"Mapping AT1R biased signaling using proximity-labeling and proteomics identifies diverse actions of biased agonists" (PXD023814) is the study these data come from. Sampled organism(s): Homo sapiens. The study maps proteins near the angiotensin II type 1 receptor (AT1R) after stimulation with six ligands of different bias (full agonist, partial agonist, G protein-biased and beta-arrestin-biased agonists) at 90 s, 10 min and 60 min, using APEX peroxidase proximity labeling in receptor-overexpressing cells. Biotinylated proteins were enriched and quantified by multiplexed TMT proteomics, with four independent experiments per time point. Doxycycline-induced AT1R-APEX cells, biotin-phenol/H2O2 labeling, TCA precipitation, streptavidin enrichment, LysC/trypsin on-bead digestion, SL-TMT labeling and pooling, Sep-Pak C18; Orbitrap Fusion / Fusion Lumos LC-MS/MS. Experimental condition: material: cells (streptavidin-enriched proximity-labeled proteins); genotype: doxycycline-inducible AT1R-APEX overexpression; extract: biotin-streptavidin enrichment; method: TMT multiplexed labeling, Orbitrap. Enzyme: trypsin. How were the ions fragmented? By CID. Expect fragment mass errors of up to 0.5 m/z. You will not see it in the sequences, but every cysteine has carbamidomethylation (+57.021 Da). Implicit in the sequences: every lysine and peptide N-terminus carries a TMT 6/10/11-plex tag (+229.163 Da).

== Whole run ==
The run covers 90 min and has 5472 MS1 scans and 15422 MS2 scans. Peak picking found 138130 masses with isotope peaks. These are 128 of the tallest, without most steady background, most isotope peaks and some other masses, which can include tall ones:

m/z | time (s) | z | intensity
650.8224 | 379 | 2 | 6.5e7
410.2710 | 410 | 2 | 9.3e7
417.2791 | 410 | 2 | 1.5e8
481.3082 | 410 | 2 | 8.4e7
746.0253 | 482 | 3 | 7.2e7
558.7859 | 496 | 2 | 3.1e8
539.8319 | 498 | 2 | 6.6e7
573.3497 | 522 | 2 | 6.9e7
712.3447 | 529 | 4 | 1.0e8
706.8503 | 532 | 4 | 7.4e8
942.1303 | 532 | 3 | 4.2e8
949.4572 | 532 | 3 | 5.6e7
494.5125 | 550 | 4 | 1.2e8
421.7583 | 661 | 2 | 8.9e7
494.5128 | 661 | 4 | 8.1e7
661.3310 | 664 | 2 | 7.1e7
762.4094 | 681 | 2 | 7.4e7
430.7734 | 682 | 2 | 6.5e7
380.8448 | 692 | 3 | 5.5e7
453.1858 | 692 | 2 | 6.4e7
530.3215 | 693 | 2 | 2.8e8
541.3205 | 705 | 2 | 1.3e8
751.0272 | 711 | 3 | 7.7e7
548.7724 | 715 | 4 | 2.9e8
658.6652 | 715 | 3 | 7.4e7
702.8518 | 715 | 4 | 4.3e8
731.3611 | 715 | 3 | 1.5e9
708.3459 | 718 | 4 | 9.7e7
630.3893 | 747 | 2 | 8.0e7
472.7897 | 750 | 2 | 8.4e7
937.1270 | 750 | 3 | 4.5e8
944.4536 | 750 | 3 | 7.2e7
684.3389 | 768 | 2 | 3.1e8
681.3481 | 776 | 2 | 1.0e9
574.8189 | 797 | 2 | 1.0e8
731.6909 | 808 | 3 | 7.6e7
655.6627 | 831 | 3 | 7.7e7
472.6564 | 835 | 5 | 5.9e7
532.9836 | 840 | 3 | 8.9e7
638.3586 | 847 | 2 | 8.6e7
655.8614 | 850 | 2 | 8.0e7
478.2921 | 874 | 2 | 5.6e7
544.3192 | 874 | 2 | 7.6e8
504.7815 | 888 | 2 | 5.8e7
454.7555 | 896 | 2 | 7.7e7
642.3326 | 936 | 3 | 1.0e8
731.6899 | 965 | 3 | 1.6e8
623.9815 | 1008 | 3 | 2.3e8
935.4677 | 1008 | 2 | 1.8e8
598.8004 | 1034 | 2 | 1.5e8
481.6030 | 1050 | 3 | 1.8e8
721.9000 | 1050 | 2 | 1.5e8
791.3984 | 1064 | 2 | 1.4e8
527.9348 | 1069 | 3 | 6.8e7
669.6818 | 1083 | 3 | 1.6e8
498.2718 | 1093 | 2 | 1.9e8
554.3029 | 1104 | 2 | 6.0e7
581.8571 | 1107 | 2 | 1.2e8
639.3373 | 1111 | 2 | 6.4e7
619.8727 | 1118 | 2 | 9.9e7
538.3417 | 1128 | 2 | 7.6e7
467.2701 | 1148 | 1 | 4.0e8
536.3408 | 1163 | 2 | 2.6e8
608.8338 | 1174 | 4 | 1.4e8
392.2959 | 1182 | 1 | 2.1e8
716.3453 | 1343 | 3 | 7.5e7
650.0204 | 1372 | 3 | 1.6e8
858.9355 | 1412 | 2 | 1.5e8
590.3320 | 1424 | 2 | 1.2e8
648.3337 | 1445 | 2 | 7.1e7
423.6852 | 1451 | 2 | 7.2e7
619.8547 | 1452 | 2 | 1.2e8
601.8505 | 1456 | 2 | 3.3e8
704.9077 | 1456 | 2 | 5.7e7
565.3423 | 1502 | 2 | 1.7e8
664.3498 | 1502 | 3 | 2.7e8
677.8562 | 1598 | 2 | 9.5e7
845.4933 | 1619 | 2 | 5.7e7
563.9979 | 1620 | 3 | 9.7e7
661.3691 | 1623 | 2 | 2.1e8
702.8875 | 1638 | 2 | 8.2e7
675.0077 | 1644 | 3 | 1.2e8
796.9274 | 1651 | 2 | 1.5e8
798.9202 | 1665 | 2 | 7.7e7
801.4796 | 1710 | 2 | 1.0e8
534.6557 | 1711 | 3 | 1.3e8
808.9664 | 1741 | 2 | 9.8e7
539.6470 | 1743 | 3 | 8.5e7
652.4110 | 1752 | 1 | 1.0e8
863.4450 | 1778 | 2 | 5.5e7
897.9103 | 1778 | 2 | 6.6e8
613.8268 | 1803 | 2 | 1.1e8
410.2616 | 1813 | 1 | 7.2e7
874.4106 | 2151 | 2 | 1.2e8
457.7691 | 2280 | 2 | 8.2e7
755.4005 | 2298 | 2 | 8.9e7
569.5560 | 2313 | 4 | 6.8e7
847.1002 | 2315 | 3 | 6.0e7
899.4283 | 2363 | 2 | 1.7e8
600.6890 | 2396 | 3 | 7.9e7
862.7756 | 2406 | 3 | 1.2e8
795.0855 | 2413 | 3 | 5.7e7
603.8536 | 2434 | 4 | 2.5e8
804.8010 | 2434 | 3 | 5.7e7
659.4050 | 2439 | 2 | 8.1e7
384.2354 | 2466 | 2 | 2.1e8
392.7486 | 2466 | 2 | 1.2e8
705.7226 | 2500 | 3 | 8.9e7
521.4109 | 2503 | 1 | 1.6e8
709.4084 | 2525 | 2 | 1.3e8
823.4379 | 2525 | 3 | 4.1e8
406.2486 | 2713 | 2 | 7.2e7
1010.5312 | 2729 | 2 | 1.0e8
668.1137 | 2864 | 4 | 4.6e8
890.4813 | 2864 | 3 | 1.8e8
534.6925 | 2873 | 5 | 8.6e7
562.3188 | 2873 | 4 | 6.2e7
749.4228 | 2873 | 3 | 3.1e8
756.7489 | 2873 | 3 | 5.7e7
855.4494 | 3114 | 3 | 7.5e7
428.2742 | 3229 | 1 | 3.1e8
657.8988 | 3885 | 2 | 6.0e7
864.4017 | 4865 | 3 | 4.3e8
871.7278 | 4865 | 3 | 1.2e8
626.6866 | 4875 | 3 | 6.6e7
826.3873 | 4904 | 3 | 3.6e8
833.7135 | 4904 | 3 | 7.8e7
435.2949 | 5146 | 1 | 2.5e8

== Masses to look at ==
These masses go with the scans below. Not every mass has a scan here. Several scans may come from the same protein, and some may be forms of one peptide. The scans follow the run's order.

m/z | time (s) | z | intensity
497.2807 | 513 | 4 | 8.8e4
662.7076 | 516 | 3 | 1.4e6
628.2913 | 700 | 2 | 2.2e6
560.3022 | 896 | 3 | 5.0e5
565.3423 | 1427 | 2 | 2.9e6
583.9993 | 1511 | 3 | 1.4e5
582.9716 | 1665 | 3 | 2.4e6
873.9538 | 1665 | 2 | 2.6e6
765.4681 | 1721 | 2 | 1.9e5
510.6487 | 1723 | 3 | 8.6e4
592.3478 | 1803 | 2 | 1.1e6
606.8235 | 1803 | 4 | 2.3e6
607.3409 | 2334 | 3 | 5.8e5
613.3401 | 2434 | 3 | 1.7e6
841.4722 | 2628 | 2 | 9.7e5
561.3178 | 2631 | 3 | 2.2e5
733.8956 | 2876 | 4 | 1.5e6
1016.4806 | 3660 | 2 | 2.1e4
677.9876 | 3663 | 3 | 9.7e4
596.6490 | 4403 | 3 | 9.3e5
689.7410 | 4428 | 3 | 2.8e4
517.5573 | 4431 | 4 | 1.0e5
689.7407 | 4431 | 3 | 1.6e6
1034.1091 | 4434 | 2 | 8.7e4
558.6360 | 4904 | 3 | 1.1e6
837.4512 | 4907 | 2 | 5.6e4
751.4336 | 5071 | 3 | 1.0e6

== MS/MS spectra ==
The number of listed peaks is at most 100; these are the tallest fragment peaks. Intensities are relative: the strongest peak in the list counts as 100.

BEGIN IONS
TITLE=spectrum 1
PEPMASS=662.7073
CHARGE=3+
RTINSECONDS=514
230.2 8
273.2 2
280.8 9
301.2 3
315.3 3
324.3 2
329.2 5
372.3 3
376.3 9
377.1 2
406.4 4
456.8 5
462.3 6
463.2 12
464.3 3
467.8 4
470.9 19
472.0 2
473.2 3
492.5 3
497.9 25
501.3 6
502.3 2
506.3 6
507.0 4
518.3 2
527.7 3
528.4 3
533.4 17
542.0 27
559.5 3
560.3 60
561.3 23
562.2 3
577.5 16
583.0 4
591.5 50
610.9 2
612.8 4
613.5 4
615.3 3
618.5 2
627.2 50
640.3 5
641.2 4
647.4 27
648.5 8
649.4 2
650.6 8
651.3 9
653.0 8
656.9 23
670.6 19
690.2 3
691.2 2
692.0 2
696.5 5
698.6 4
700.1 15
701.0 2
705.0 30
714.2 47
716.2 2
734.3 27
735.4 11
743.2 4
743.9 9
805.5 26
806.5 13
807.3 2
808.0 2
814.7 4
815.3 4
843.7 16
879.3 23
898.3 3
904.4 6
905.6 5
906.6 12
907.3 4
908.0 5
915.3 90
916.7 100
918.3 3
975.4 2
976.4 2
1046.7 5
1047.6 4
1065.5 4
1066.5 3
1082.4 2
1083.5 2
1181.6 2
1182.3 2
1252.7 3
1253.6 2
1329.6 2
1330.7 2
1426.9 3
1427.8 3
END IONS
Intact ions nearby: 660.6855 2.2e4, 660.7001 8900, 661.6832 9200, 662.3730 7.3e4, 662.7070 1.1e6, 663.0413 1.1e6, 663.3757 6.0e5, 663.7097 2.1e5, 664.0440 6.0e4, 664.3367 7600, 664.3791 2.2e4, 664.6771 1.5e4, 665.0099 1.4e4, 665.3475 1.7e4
Suggested sequence: AAERPGEAAVASSPSK
Posterior probability: 99%
Other possibilities: none
Source protein: Myristoylated alanine-rich C-kinase substrate (MARCKS, P29966)
Fragment matches:
273.2 → a(1)
280.8 → y(3)++
301.2 → b(1)
329.2 → b(4)++
372.3 → b(2)
376.3 → y(1)
377.1 → y(1) 13C
463.2 → y(2)
464.3 → y(2) 13C
470.9 → b(7)++
473.2 → a(3)
501.3 → b(3)
502.3 → b(3) 13C
506.3 → b(8)++
542.0 → b(9)++
560.3 → y(3)
561.3 → y(3) 13C
591.5 → b(10)++
627.2 → b(11)++
640.3 → b(4)-NH3
647.4 → y(4)
648.5 → y(4) 13C
670.6 → b(12)++
705.0 → b(13)-H2O++
714.2 → b(13)++
734.3 → y(5)
735.4 → y(5) 13C
805.5 → y(6)
806.5 → y(6) 13C
808.0 → y(14)++
843.7 → y(15)++
1046.7 → y(9)
1047.6 → y(9) 13C
1181.6 → b(10)
1252.7 → b(11)
1253.6 → b(11) 13C
1329.6 → y(12)

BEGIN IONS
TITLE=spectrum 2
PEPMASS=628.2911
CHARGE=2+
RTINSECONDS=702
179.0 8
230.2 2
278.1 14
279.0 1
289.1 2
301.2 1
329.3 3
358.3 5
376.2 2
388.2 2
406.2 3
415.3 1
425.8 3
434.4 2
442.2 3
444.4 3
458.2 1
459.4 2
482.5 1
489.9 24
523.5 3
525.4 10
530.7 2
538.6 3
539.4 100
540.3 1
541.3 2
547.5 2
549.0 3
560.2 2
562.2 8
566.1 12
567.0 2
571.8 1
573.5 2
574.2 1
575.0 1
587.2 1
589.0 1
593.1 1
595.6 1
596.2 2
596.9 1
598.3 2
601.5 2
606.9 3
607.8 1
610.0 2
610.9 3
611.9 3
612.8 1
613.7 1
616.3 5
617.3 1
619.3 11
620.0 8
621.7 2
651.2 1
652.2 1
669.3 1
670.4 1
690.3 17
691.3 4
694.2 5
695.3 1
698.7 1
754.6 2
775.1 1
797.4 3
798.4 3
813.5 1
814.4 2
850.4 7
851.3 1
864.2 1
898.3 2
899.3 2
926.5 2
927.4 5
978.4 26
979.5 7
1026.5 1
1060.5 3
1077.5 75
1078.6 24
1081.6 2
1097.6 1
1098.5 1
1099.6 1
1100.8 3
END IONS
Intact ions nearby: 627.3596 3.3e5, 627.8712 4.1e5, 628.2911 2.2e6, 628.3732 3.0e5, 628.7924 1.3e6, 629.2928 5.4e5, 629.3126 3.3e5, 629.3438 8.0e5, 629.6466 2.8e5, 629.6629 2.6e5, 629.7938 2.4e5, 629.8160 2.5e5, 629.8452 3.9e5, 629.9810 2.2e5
Suggested sequence: QGFQCQVC
Posterior probability: 99%
Other possibilities: none
Source protein: Protein kinase C beta type (PRKCB, P05771) (or a close relative)
Fragment matches:
179.0 → y(1)
278.1 → y(2)
358.3 → b(1)
388.2 → y(3)-H2O
406.2 → y(3)
562.2 → b(3)
566.1 → y(4)
567.0 → y(4) 13C
619.3 → prec-H2O++
690.3 → b(4)
691.3 → b(4) 13C
694.2 → y(5)
695.3 → y(5) 13C
850.4 → b(5)
851.3 → b(5) 13C
898.3 → y(7)
978.4 → b(6)
979.5 → b(6) 13C
1060.5 → b(7)-NH3
1077.5 → b(7)
1078.6 → b(7) 13C

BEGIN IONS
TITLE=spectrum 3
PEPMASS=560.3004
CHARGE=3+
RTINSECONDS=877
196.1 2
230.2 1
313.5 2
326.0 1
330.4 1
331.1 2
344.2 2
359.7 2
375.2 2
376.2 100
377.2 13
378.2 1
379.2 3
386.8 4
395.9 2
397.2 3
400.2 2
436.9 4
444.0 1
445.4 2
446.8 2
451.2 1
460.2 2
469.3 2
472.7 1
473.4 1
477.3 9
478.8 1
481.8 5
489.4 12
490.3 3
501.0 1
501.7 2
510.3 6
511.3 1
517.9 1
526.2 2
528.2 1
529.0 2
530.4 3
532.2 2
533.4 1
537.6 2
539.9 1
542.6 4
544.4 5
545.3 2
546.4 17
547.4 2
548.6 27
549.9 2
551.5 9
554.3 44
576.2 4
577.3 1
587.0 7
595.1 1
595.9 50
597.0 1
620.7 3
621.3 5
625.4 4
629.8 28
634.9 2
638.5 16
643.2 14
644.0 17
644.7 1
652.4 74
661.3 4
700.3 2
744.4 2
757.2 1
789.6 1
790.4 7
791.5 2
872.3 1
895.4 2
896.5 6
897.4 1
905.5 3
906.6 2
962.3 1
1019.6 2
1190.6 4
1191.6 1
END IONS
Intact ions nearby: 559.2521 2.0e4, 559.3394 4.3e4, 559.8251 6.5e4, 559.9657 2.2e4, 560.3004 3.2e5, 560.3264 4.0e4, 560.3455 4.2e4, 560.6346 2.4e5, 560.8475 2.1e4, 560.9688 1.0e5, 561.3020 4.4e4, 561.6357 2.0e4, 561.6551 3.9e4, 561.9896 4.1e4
Suggested sequence: GICTEDGGNGIK
Posterior probability: 99%
Other possibilities: none
Source protein: Tyrosine-protein kinase JAK1 (JAK1, P23458)
Fragment matches:
376.2 → y(1)
377.2 → y(1) 13C
445.4 → y(7)++
481.8 → b(7)++
489.4 → y(2)
490.3 → y(2) 13C
546.4 → y(3)
547.4 → y(3) 13C
551.5 → y(9)-H2O++
554.3 → prec-H2O+++
595.9 → b(10)++
643.2 → b(11)-H2O++ or b(4)-H2O
652.4 → b(11)++
661.3 → b(4)
790.4 → b(5)
791.5 → b(5) 13C
905.5 → b(6)
906.6 → b(6) 13C
1019.6 → b(8)
1190.6 → b(10)
1191.6 → b(10) 13C

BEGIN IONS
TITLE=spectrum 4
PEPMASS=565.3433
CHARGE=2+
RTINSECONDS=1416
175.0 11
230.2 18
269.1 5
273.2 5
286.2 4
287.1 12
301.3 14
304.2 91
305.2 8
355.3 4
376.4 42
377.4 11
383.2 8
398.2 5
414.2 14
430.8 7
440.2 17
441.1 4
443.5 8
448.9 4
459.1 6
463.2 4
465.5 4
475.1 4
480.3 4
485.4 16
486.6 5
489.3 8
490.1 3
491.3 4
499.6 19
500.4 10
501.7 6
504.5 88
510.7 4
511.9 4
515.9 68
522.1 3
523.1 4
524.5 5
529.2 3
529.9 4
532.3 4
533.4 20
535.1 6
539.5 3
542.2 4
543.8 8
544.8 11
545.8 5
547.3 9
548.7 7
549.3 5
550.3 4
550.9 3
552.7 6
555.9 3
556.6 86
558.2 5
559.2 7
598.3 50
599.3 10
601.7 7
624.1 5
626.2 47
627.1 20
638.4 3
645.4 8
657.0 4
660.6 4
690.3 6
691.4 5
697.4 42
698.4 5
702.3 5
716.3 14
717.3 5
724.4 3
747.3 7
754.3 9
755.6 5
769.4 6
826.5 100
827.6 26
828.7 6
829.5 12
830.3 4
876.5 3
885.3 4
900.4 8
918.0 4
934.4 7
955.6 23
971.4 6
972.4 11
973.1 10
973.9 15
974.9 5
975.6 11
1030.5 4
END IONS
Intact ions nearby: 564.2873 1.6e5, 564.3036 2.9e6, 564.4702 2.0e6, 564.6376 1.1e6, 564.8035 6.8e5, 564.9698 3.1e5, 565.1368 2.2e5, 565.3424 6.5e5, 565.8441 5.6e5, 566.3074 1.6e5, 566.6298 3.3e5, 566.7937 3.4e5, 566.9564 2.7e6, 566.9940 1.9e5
Suggested sequence: ALALVEER
Posterior probability: 99%
Other possibilities: none
Source protein: Solute carrier family 4 member 11 (SLC4A11, Q8NBS3)
Fragment matches:
175.0 → y(1)
273.2 → a(1)
286.2 → y(2)-H2O
287.1 → y(2)-NH3
301.3 → b(1)
304.2 → y(2)
414.2 → b(2)
485.4 → b(3)
532.3 → y(4)
556.6 → prec-H2O++
598.3 → b(4)
599.3 → b(4) 13C
645.4 → y(5)
697.4 → b(5)
716.3 → y(6)
717.3 → y(6) 13C
826.5 → b(6)
827.6 → b(6) 13C
829.5 → y(7)
830.3 → y(7) 13C
955.6 → b(7)

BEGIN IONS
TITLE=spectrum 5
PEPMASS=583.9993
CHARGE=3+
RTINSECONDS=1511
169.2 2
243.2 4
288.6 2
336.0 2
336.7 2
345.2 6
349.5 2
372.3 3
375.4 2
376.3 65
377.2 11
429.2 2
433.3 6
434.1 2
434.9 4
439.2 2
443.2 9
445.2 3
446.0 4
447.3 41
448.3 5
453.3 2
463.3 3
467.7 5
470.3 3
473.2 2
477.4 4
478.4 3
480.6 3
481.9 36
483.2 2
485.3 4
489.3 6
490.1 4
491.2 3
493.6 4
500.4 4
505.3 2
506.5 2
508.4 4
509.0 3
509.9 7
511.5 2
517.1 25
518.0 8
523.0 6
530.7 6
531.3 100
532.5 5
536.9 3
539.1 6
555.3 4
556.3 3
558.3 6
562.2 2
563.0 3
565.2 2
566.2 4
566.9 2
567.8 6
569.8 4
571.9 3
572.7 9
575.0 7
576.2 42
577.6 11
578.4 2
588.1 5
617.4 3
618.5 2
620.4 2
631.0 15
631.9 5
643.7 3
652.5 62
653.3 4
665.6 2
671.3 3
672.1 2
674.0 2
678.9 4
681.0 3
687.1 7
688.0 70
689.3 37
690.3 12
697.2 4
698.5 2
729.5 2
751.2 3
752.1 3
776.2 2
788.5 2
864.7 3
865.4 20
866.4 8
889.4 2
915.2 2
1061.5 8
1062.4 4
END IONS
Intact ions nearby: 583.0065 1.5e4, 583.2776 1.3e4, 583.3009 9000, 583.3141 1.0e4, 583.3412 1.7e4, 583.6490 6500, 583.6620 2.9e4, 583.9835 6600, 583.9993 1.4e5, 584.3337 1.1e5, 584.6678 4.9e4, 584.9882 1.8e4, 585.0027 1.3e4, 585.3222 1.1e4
Suggested sequence: TQYENPVLEAK
Posterior probability: 99%
Other possibilities: none
Source protein: Membrane-associated guanylate kinase, WW and PDZ domain-containing protein 1 (MAGI1, Q96QZ7)
Fragment matches:
376.3 → y(1)
377.2 → y(1) 13C
443.2 → y(6)++
447.3 → y(2)
448.3 → y(2) 13C
481.9 → b(6)++
531.3 → b(7)++
576.2 → y(3)
652.5 → b(9)++
688.0 → b(10)++
689.3 → y(4)
690.3 → y(4) 13C
751.2 → b(4)
788.5 → y(5)
865.4 → b(5)
866.4 → b(5) 13C
1061.5 → b(7)
1062.4 → b(7) 13C

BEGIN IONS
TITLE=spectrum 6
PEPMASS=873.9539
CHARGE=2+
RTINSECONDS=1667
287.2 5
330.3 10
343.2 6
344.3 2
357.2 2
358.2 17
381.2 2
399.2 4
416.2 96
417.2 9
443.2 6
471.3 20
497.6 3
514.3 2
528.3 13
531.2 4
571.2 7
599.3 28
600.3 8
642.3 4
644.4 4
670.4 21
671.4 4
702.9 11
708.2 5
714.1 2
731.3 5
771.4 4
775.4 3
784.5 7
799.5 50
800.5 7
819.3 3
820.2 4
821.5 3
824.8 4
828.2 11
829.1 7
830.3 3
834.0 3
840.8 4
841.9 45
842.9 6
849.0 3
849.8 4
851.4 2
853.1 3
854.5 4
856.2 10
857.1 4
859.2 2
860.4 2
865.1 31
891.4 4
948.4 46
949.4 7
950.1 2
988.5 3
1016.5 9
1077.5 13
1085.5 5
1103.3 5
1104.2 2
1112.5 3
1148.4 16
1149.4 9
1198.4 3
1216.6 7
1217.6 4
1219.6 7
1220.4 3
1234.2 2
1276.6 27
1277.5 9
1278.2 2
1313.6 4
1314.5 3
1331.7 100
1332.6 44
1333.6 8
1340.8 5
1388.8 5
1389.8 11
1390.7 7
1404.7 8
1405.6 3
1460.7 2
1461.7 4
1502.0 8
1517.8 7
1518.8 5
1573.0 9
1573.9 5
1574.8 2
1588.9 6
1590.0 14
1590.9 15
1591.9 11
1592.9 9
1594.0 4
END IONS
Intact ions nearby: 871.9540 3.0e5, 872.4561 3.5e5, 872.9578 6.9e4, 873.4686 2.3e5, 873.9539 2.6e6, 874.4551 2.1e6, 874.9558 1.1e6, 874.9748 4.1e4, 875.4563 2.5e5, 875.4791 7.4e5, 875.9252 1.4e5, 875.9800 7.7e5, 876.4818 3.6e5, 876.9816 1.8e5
Suggested sequence: GALGAAEGCSLDGLAR
Posterior probability: 99%
Other possibilities: none
Source protein: NHS-like protein 1 (NHSL1, Q5SYE7)
Fragment matches:
287.2 → b(1)
330.3 → a(2)
358.2 → b(2)
399.2 → y(4)-NH3
416.2 → y(4)
417.2 → y(4) 13C
471.3 → b(3)
514.3 → y(5)-NH3
528.3 → b(4)
531.2 → y(5)
599.3 → b(5)
600.3 → b(5) 13C
644.4 → y(6)
670.4 → b(6)
671.4 → b(6) 13C
731.3 → y(7)
771.4 → a(7)
799.5 → b(7)
800.5 → b(7) 13C
865.1 → prec-H2O++
891.4 → y(8)
948.4 → y(9)
949.4 → y(9) 13C
988.5 → a(9)
1016.5 → b(9)
1077.5 → y(10)
1085.5 → b(10)-H2O
1148.4 → y(11)
1149.4 → y(11) 13C
1216.6 → b(11)
1217.6 → b(11) 13C
1219.6 → y(12)
1276.6 → y(13)
1277.5 → y(13) 13C
1313.6 → b(12)-H2O
1314.5 → b(12)-H2O 13C
1331.7 → b(12)
1332.6 → b(12) 13C
1389.8 → y(14)
1390.7 → y(14) 13C
1460.7 → y(15)
1573.0 → b(15)
1573.9 → b(15) 13C

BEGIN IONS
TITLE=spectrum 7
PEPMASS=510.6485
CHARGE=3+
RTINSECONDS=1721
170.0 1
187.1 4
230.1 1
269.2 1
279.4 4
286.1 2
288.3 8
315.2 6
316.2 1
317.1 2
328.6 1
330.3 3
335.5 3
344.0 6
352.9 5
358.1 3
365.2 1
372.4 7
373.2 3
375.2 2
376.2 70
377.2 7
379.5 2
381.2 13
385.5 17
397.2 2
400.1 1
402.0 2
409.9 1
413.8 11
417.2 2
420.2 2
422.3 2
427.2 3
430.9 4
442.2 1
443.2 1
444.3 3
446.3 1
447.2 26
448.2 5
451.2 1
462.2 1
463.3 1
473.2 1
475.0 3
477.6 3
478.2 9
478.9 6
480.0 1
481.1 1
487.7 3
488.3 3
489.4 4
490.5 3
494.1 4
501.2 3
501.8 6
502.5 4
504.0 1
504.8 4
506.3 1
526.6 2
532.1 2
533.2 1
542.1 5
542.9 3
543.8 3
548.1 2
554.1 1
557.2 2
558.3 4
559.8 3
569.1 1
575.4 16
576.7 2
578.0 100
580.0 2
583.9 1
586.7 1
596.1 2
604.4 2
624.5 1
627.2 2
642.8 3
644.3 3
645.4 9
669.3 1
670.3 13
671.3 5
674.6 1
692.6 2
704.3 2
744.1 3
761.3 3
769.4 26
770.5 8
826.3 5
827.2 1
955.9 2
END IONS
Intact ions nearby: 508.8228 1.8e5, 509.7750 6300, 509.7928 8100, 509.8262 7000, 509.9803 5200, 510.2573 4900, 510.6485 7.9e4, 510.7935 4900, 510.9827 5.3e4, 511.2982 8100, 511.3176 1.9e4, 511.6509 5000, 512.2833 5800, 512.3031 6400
Suggested sequence: DVILVGEQAK
Posterior probability: 99%
Other possibilities: none
Source protein: Guanylate cyclase soluble subunit alpha-2 (GUCY1A2, P33402)
Fragment matches:
288.3 → y(3)++
376.2 → y(1)
377.2 → y(1) 13C
381.2 → y(5)++
385.5 → b(5)++
413.8 → b(6)++
430.9 → y(6)++
444.3 → b(2)
447.2 → y(2)
448.2 → y(2) 13C
478.2 → b(7)++ or y(7)-H2O++
558.3 → y(3)-NH3
575.4 → y(3)
578.0 → b(9)++
670.3 → b(4)
671.3 → b(4) 13C
704.3 → y(4)
761.3 → y(5)
769.4 → b(5)
770.5 → b(5) 13C

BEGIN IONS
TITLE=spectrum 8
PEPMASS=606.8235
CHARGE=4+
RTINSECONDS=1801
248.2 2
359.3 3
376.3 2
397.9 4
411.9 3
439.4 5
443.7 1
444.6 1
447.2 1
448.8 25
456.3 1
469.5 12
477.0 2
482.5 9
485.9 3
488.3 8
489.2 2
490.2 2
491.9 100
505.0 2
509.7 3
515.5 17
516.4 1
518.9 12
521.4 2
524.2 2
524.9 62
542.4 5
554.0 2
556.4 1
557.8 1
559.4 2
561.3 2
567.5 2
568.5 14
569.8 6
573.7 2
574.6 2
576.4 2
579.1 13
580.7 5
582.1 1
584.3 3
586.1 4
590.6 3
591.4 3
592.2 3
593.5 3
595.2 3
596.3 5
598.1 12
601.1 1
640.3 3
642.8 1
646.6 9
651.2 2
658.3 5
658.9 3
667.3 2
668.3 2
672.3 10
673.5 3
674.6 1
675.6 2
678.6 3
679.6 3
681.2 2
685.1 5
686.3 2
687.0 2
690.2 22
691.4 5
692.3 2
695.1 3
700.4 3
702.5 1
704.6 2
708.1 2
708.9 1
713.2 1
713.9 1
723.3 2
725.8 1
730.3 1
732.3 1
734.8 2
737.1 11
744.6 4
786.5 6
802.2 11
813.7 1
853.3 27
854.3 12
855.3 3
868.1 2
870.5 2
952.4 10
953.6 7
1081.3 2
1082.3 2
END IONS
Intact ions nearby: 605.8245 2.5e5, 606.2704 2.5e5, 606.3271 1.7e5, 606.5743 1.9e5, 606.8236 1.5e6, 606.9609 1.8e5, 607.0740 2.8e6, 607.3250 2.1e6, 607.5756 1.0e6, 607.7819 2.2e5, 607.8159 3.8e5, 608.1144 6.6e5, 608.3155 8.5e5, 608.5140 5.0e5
Suggested sequence: LLQTHDVVAHEVYSDEALR
Posterior probability: 99%
Other possibilities: none
Source protein: Peripheral plasma membrane protein CASK (CASK, O14936)
Fragment matches:
359.3 → y(3)
448.8 → b(10)+++
469.5 → b(6)++
488.3 → y(4)
489.2 → y(4) 13C
491.9 → b(11)+++
518.9 → b(7)++
524.9 → b(12)+++
568.5 → b(8)++
579.1 → b(13)+++
584.3 → b(3)
646.6 → b(15)+++
672.3 → b(10)++ or y(6)-H2O
690.2 → y(6)
691.4 → y(6) 13C
737.1 → b(11)++
786.5 → b(12)++
802.2 → y(14)++
853.3 → y(7)
854.3 → y(7) 13C
870.5 → y(15)++
952.4 → y(8)
953.6 → y(8) 13C

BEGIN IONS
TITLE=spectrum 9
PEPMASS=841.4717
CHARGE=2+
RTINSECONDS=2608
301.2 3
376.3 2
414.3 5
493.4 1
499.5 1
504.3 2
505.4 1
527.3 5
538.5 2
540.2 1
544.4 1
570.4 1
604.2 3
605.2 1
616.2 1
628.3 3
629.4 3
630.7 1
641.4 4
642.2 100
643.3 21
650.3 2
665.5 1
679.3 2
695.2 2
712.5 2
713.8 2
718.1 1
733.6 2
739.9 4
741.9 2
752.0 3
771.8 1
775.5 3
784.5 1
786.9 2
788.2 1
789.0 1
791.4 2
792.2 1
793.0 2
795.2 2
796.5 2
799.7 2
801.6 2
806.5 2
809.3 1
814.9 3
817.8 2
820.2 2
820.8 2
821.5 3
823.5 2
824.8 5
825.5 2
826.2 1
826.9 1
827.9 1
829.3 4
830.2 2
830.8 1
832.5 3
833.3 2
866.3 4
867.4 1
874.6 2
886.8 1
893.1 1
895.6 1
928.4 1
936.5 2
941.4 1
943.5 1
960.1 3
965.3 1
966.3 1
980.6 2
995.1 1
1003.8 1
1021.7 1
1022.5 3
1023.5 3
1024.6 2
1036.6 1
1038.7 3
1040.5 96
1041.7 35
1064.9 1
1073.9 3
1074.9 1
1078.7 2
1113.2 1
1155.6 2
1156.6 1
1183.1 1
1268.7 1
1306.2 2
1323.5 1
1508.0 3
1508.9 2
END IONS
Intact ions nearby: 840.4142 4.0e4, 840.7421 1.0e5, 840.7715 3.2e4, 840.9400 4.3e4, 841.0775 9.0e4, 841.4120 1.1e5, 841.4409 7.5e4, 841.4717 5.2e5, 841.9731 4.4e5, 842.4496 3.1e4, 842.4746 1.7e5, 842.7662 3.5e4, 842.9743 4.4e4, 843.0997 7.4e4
Suggested sequence: ALLDPPLELNSDR
Posterior probability: 99%
Other possibilities: none
Source protein: SH3 domain-binding protein 4 (SH3BP4, Q9P0V3)
Fragment matches:
301.2 → b(1)
414.3 → b(2)
527.3 → b(3)
604.2 → y(5)
605.2 → y(5) 13C
642.2 → b(4)
643.3 → b(4) 13C
832.5 → prec-H2O++
1022.5 → y(9)-H2O
1023.5 → y(9)-NH3
1024.6 → y(9)-NH3 13C
1040.5 → y(9)
1041.7 → y(9) 13C
1155.6 → y(10)
1156.6 → y(10) 13C

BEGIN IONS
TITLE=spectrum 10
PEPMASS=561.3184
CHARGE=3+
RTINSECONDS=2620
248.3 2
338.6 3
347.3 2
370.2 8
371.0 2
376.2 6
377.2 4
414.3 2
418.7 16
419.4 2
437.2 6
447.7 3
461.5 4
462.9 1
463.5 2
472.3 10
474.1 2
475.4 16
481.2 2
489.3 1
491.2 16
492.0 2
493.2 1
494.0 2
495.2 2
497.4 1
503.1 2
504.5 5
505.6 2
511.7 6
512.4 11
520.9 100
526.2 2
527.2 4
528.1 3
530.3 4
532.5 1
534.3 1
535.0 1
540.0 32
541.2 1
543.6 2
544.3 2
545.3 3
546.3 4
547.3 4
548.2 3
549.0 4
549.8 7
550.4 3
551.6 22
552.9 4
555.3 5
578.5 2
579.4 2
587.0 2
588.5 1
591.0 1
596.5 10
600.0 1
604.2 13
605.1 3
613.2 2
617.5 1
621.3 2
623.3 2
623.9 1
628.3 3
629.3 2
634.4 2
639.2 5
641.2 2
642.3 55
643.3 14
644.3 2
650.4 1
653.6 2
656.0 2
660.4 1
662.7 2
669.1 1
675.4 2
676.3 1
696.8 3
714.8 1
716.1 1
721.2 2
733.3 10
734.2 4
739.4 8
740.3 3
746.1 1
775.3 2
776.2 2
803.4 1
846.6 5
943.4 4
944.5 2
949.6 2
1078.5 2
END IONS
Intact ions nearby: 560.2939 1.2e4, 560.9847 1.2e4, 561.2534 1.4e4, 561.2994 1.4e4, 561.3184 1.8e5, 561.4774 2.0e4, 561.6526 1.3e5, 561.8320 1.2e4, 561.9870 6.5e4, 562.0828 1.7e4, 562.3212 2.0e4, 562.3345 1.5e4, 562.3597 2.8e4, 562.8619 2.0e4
The same neutral mass as scan 9, in a different charge state and at about the same time. Shared peaks include that scan's b(3), b(4) and y(5).
Suggested sequence: ALLDPPLELNSDR
Posterior probability: 99%
Other possibilities: none
Source protein: SH3 domain-binding protein 4 (SH3BP4, Q9P0V3)
Fragment matches:
418.7 → b(6)++
472.3 → y(8)++
475.4 → b(7)++
491.2 → y(4)
492.0 → y(4) 13C
512.4 → y(9)-NH3++
520.9 → y(9)++
527.2 → b(3)
540.0 → b(8)++
578.5 → y(10)++
596.5 → b(9)++
604.2 → y(5)
605.1 → y(5) 13C
642.3 → b(4)
643.3 → b(4) 13C
733.3 → y(6)
734.2 → y(6) 13C
739.4 → b(5)
740.3 → b(5) 13C
943.4 → y(8)
944.5 → y(8) 13C
949.6 → b(7)
1078.5 → b(8)

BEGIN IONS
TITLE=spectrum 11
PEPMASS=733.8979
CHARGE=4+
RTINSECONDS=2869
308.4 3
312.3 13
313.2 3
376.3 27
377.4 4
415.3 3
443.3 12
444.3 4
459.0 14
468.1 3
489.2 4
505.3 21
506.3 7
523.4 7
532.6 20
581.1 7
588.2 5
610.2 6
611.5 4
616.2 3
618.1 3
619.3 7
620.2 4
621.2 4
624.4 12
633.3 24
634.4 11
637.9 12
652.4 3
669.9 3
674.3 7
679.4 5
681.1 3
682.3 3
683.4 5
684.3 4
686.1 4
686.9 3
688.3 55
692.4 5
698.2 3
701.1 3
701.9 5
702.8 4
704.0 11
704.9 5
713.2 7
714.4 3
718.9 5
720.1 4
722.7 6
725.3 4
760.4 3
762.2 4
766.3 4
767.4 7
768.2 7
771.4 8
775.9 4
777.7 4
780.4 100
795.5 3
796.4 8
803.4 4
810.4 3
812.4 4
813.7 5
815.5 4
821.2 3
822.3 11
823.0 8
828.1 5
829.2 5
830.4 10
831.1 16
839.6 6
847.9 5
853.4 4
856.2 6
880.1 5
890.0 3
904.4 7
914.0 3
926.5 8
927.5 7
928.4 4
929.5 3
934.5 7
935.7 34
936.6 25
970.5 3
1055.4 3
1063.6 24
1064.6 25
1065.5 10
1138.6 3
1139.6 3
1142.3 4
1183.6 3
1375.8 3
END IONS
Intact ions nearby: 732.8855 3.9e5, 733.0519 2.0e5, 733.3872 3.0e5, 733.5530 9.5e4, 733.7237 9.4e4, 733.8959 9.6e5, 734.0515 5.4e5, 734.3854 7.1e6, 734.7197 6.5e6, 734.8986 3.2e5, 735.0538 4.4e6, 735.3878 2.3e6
Suggested sequence: NVPPPSIEPLTPPPQYDEVQEK
Posterior probability: 99%
Other possibilities: none
Source protein: Transmembrane protein 51 (TMEM51, Q9NW97)
Fragment matches:
376.3 → y(1)
377.4 → y(1) 13C
415.3 → a(2)
443.3 → b(2)
444.3 → b(2) 13C
505.3 → y(2)
506.3 → y(2) 13C
633.3 → y(3)
634.4 → y(3) 13C
688.3 → b(11)++
830.4 → y(12)++
934.5 → b(7)
935.7 → y(14)++
1063.6 → b(8)
1139.6 → y(7)

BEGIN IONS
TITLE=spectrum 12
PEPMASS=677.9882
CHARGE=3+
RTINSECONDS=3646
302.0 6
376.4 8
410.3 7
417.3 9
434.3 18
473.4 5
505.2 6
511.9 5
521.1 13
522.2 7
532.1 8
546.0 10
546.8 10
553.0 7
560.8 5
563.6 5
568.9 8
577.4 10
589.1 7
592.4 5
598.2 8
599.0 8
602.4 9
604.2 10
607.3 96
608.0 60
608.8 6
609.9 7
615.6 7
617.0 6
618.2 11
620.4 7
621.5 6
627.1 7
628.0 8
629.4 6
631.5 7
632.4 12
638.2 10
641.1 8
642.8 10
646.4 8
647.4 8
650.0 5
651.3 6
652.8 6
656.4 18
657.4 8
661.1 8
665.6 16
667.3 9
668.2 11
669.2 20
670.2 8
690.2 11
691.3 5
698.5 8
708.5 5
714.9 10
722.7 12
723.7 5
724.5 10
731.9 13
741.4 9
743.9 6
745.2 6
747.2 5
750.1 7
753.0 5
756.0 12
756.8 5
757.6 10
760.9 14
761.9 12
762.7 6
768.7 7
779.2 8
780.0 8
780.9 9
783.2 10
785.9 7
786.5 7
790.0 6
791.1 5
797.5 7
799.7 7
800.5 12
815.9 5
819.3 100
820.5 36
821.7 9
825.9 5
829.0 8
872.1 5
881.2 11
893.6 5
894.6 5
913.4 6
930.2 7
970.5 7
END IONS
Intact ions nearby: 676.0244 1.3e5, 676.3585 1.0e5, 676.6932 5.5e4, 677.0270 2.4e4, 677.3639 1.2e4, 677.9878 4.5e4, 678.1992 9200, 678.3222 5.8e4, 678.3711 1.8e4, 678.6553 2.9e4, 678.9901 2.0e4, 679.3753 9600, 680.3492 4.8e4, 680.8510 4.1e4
Suggested sequence: MDTLEPFGDEFSGMAR
Posterior probability: 90%
Other possibilities: none
Source protein: Semaphorin-6A (SEMA6A, Q9H2E6)
Fragment matches:
434.3 → y(4)
521.1 → y(5)
577.4 → b(3)
607.3 → y(11)++
618.2 → b(9)++
668.2 → y(6)
690.2 → b(4)
691.3 → b(4) 13C
819.3 → b(5)
820.5 → b(5) 13C

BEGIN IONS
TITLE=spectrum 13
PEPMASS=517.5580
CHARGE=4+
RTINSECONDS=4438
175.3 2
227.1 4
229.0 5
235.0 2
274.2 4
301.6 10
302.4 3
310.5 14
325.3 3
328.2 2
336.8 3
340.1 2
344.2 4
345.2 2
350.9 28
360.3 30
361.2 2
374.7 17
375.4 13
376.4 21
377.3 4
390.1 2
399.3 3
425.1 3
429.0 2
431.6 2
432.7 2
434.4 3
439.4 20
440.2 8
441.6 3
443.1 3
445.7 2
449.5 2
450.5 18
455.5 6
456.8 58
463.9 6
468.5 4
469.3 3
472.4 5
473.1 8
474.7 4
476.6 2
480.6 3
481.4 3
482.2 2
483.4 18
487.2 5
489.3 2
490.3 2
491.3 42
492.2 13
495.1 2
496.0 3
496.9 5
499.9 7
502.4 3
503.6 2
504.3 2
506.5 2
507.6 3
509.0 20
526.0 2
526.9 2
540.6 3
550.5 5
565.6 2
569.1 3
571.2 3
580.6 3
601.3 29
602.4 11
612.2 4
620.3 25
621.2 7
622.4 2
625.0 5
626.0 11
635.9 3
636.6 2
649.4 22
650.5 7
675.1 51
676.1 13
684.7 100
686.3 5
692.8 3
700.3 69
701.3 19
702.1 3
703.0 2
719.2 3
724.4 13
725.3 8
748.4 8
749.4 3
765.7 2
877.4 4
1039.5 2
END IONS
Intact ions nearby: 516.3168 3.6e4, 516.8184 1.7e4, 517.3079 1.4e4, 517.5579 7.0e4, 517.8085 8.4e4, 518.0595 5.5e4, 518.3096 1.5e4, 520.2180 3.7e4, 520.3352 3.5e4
Suggested sequence: IEEVPELPLVVEDK
Posterior probability: 99%
Other possibilities: none
Source protein: Large ribosomal subunit protein uL4 (RPL4, P36578)
Fragment matches:
310.5 → y(3)++
350.9 → b(4)++
360.3 → y(4)++
376.4 → y(1)
377.3 → y(1) 13C
472.4 → b(2)
491.3 → y(2)
492.2 → y(2) 13C
601.3 → b(3)
602.4 → b(3) 13C
620.3 → y(3)
621.2 → y(3) 13C
635.9 → y(9)++
675.1 → b(10)++
684.7 → y(10)++
700.3 → b(4)
724.4 → b(11)++
1039.5 → b(7)

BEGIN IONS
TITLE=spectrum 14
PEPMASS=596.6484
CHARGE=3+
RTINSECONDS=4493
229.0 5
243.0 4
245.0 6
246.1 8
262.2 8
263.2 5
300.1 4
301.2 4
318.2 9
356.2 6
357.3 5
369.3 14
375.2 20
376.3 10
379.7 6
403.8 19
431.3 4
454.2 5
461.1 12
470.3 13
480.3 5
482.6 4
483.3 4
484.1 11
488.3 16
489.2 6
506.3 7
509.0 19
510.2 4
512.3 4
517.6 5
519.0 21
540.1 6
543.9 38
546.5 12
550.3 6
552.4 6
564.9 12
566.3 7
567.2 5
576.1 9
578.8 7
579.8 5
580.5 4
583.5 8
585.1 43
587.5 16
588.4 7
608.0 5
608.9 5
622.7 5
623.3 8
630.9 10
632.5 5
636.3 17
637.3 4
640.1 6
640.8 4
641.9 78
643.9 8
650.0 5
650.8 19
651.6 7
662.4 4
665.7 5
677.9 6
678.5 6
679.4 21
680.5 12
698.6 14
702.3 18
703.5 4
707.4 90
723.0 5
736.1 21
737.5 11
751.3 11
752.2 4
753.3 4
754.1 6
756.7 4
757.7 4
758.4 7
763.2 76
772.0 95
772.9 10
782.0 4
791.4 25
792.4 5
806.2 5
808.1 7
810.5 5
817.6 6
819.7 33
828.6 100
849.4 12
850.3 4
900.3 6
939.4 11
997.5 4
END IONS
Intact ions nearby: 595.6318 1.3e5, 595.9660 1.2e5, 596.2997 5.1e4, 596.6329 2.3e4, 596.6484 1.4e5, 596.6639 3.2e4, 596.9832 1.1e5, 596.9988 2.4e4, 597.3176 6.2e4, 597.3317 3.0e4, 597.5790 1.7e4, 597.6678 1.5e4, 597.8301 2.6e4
Suggested sequence: ATYATSDFTLLELN
Posterior probability: 90%
Other possibilities: none
Source protein: Protease 1 (P15636, Achromobacter lyticus), a common contaminant
Fragment matches:
246.1 → y(2)
301.2 → b(1)
375.2 → y(3)
470.3 → b(7)++ or y(4)-H2O
488.3 → y(4)
489.2 → y(4) 13C
543.9 → b(8)++
636.3 → b(4)
637.3 → b(4) 13C
641.9 → b(10)-H2O++
650.8 → b(10)++
698.6 → b(11)-H2O++
702.3 → y(6)
703.5 → y(6) 13C
707.4 → b(11)++
737.5 → b(5)
763.2 → b(12)-H2O++
772.0 → b(12)++
819.7 → b(13)-H2O++
828.6 → b(13)++
849.4 → y(7)
850.3 → y(7) 13C
939.4 → b(7)

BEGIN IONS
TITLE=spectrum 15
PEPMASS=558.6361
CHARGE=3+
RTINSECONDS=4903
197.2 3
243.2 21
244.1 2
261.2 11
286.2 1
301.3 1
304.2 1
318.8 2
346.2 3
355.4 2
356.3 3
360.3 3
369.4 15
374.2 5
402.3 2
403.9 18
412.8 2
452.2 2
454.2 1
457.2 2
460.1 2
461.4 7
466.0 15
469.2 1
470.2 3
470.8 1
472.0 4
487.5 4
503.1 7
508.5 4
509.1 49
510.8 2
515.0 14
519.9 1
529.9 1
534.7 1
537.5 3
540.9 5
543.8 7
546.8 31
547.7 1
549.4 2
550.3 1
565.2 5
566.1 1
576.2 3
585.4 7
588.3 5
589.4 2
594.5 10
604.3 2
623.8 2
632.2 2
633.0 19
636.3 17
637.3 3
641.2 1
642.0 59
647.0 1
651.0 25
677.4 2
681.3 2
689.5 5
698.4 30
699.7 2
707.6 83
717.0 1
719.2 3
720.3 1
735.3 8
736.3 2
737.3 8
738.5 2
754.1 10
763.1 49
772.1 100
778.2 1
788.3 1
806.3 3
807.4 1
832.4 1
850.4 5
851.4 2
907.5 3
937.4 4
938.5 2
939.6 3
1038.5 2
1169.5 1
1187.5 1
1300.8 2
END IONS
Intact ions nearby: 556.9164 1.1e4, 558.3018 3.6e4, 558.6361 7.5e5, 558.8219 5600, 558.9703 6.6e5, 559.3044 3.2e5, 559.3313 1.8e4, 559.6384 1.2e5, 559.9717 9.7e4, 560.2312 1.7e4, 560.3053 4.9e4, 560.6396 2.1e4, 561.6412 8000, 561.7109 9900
Compared with scan 14, this peptide measures about 114.04 Da lighter. The peaks in common include that scan's b(4), b(5), b(8)++, b(10)++, b(11)++ and b(12)++. Shifted by that mass: that scan's y(3) to 261.2 (y(2) here), y(6) to 588.3 (y(5) here), y(7) to 735.3 (y(6) here).
Suggested sequence: ATYATSDFTLLEL
Posterior probability: 90%
Other possibilities: none
Source protein: Protease 1 (P15636, Achromobacter lyticus), a common contaminant
Fragment matches:
243.2 → y(2)-H2O
261.2 → y(2)
356.3 → y(3)-H2O
369.4 → b(5)++
403.9 → b(6)-H2O++
461.4 → b(7)-H2O++
487.5 → y(4)
543.8 → b(8)++
565.2 → b(3)
566.1 → b(3) 13C
585.4 → b(9)-H2O++
588.3 → y(5)
589.4 → y(5) 13C
594.5 → b(9)++
636.3 → b(4)
637.3 → b(4) 13C
642.0 → b(10)-H2O++
651.0 → b(10)++
698.4 → b(11)-H2O++
707.6 → b(11)++
719.2 → b(5)-H2O
720.3 → b(5)-H2O 13C
735.3 → y(6)
736.3 → y(6) 13C
737.3 → b(5)
738.5 → b(5) 13C
763.1 → b(12)-H2O++
772.1 → b(12)++
806.3 → b(6)-H2O
807.4 → b(6)-H2O 13C
850.4 → y(7)
851.4 → y(7) 13C
937.4 → y(8)
938.5 → y(8) 13C
1300.8 → b(10)

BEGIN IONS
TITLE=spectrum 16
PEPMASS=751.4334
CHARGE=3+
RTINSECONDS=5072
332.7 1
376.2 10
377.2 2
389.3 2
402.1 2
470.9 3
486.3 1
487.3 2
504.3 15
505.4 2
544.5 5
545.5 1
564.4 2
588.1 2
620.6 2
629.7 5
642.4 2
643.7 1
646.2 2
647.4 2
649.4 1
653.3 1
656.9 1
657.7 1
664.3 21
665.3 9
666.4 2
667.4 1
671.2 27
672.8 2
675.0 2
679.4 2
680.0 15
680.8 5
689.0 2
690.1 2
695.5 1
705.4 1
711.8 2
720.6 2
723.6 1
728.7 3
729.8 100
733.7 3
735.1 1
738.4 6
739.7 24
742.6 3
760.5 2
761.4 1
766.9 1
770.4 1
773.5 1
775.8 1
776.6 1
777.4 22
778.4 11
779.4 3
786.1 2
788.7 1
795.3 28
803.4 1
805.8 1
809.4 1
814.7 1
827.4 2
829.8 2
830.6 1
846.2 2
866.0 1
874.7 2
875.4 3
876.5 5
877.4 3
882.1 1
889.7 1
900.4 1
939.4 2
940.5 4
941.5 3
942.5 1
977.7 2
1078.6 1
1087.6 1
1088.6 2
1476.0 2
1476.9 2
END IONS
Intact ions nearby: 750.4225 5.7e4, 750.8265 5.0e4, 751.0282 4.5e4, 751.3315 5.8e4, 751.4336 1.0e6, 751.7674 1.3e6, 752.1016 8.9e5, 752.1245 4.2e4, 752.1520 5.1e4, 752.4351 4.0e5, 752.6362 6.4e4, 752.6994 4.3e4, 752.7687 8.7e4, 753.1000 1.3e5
Suggested sequence: WLLQGIFSTTVLCQK
Posterior probability: 99%
Other possibilities: none
Source protein: Large neutral amino acids transporter small subunit 1 (SLC7A5, Q01650)
Fragment matches:
376.2 → y(1)
377.2 → y(1) 13C
487.3 → y(2)-NH3
504.3 → y(2)
505.4 → y(2) 13C
544.5 → b(7)++
664.3 → y(3)
665.3 → y(3) 13C
680.0 → b(10)-H2O++
729.8 → b(11)-H2O++
738.4 → b(11)++
760.5 → y(4)-NH3
761.4 → y(4)-NH3 13C
777.4 → y(4)
778.4 → y(4) 13C
795.3 → b(12)++
875.4 → b(13)++
876.5 → y(5)
877.4 → y(5) 13C
940.5 → b(6)
941.5 → b(6) 13C

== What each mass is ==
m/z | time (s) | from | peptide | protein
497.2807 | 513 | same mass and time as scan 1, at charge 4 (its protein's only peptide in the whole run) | AAERPGEAAVASSPSK | MARCKS (rests on one peptide)
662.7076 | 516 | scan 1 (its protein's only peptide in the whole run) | AAERPGEAAVASSPSK | MARCKS (rests on one peptide)
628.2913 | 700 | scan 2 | QGFQCQVC | PRKCB (or a close relative)
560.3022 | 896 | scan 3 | GICTEDGGNGIK | JAK1
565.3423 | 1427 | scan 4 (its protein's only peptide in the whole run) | ALALVEER | SLC4A11 (rests on one peptide)
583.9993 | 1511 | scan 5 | TQYENPVLEAK | MAGI1
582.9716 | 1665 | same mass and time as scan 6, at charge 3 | GALGAAEGCSLDGLAR | NHSL1
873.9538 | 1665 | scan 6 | GALGAAEGCSLDGLAR | NHSL1
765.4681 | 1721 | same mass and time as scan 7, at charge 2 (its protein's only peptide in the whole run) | DVILVGEQAK | GUCY1A2 (rests on one peptide)
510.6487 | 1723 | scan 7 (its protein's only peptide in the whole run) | DVILVGEQAK | GUCY1A2 (rests on one peptide)
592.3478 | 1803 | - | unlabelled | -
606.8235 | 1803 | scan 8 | LLQTHDVVAHEVYSDEALR | CASK
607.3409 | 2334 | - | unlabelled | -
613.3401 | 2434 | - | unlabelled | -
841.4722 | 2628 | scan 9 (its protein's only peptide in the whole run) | ALLDPPLELNSDR | SH3BP4 (rests on one peptide)
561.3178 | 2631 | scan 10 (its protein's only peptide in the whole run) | ALLDPPLELNSDR | SH3BP4 (rests on one peptide)
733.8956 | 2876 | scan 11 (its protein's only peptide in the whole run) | NVPPPSIEPLTPPPQYDEVQEK | TMEM51 (rests on one peptide)
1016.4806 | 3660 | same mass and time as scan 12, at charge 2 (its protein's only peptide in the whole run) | MDTLEPFGDEFSGMAR | SEMA6A (rests on one peptide)
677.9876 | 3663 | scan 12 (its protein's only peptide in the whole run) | MDTLEPFGDEFSGMAR | SEMA6A (rests on one peptide)
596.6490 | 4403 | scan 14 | ATYATSDFTLLELN | Protease 1 (P15636) of Achromobacter lyticus, a contaminant
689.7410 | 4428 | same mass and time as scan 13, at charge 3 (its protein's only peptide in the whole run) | IEEVPELPLVVEDK | RPL4 (rests on one peptide)
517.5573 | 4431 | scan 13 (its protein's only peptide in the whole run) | IEEVPELPLVVEDK | RPL4 (rests on one peptide)
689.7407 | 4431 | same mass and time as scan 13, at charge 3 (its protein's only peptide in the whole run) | IEEVPELPLVVEDK | RPL4 (rests on one peptide)
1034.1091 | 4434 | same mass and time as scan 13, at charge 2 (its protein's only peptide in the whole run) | IEEVPELPLVVEDK | RPL4 (rests on one peptide)
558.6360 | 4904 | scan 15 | ATYATSDFTLLEL | Protease 1 (P15636) of Achromobacter lyticus, a contaminant
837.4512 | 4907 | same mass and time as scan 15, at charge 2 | ATYATSDFTLLEL | Protease 1 (P15636) of Achromobacter lyticus, a contaminant
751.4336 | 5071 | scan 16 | WLLQGIFSTTVLCQK | SLC7A5

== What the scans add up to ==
- Scans 14 and 15: 2 peptides of Protease 1 (P15636, Achromobacter lyticus), a common contaminant. These scans cover residues 312-325 of its 653 residues.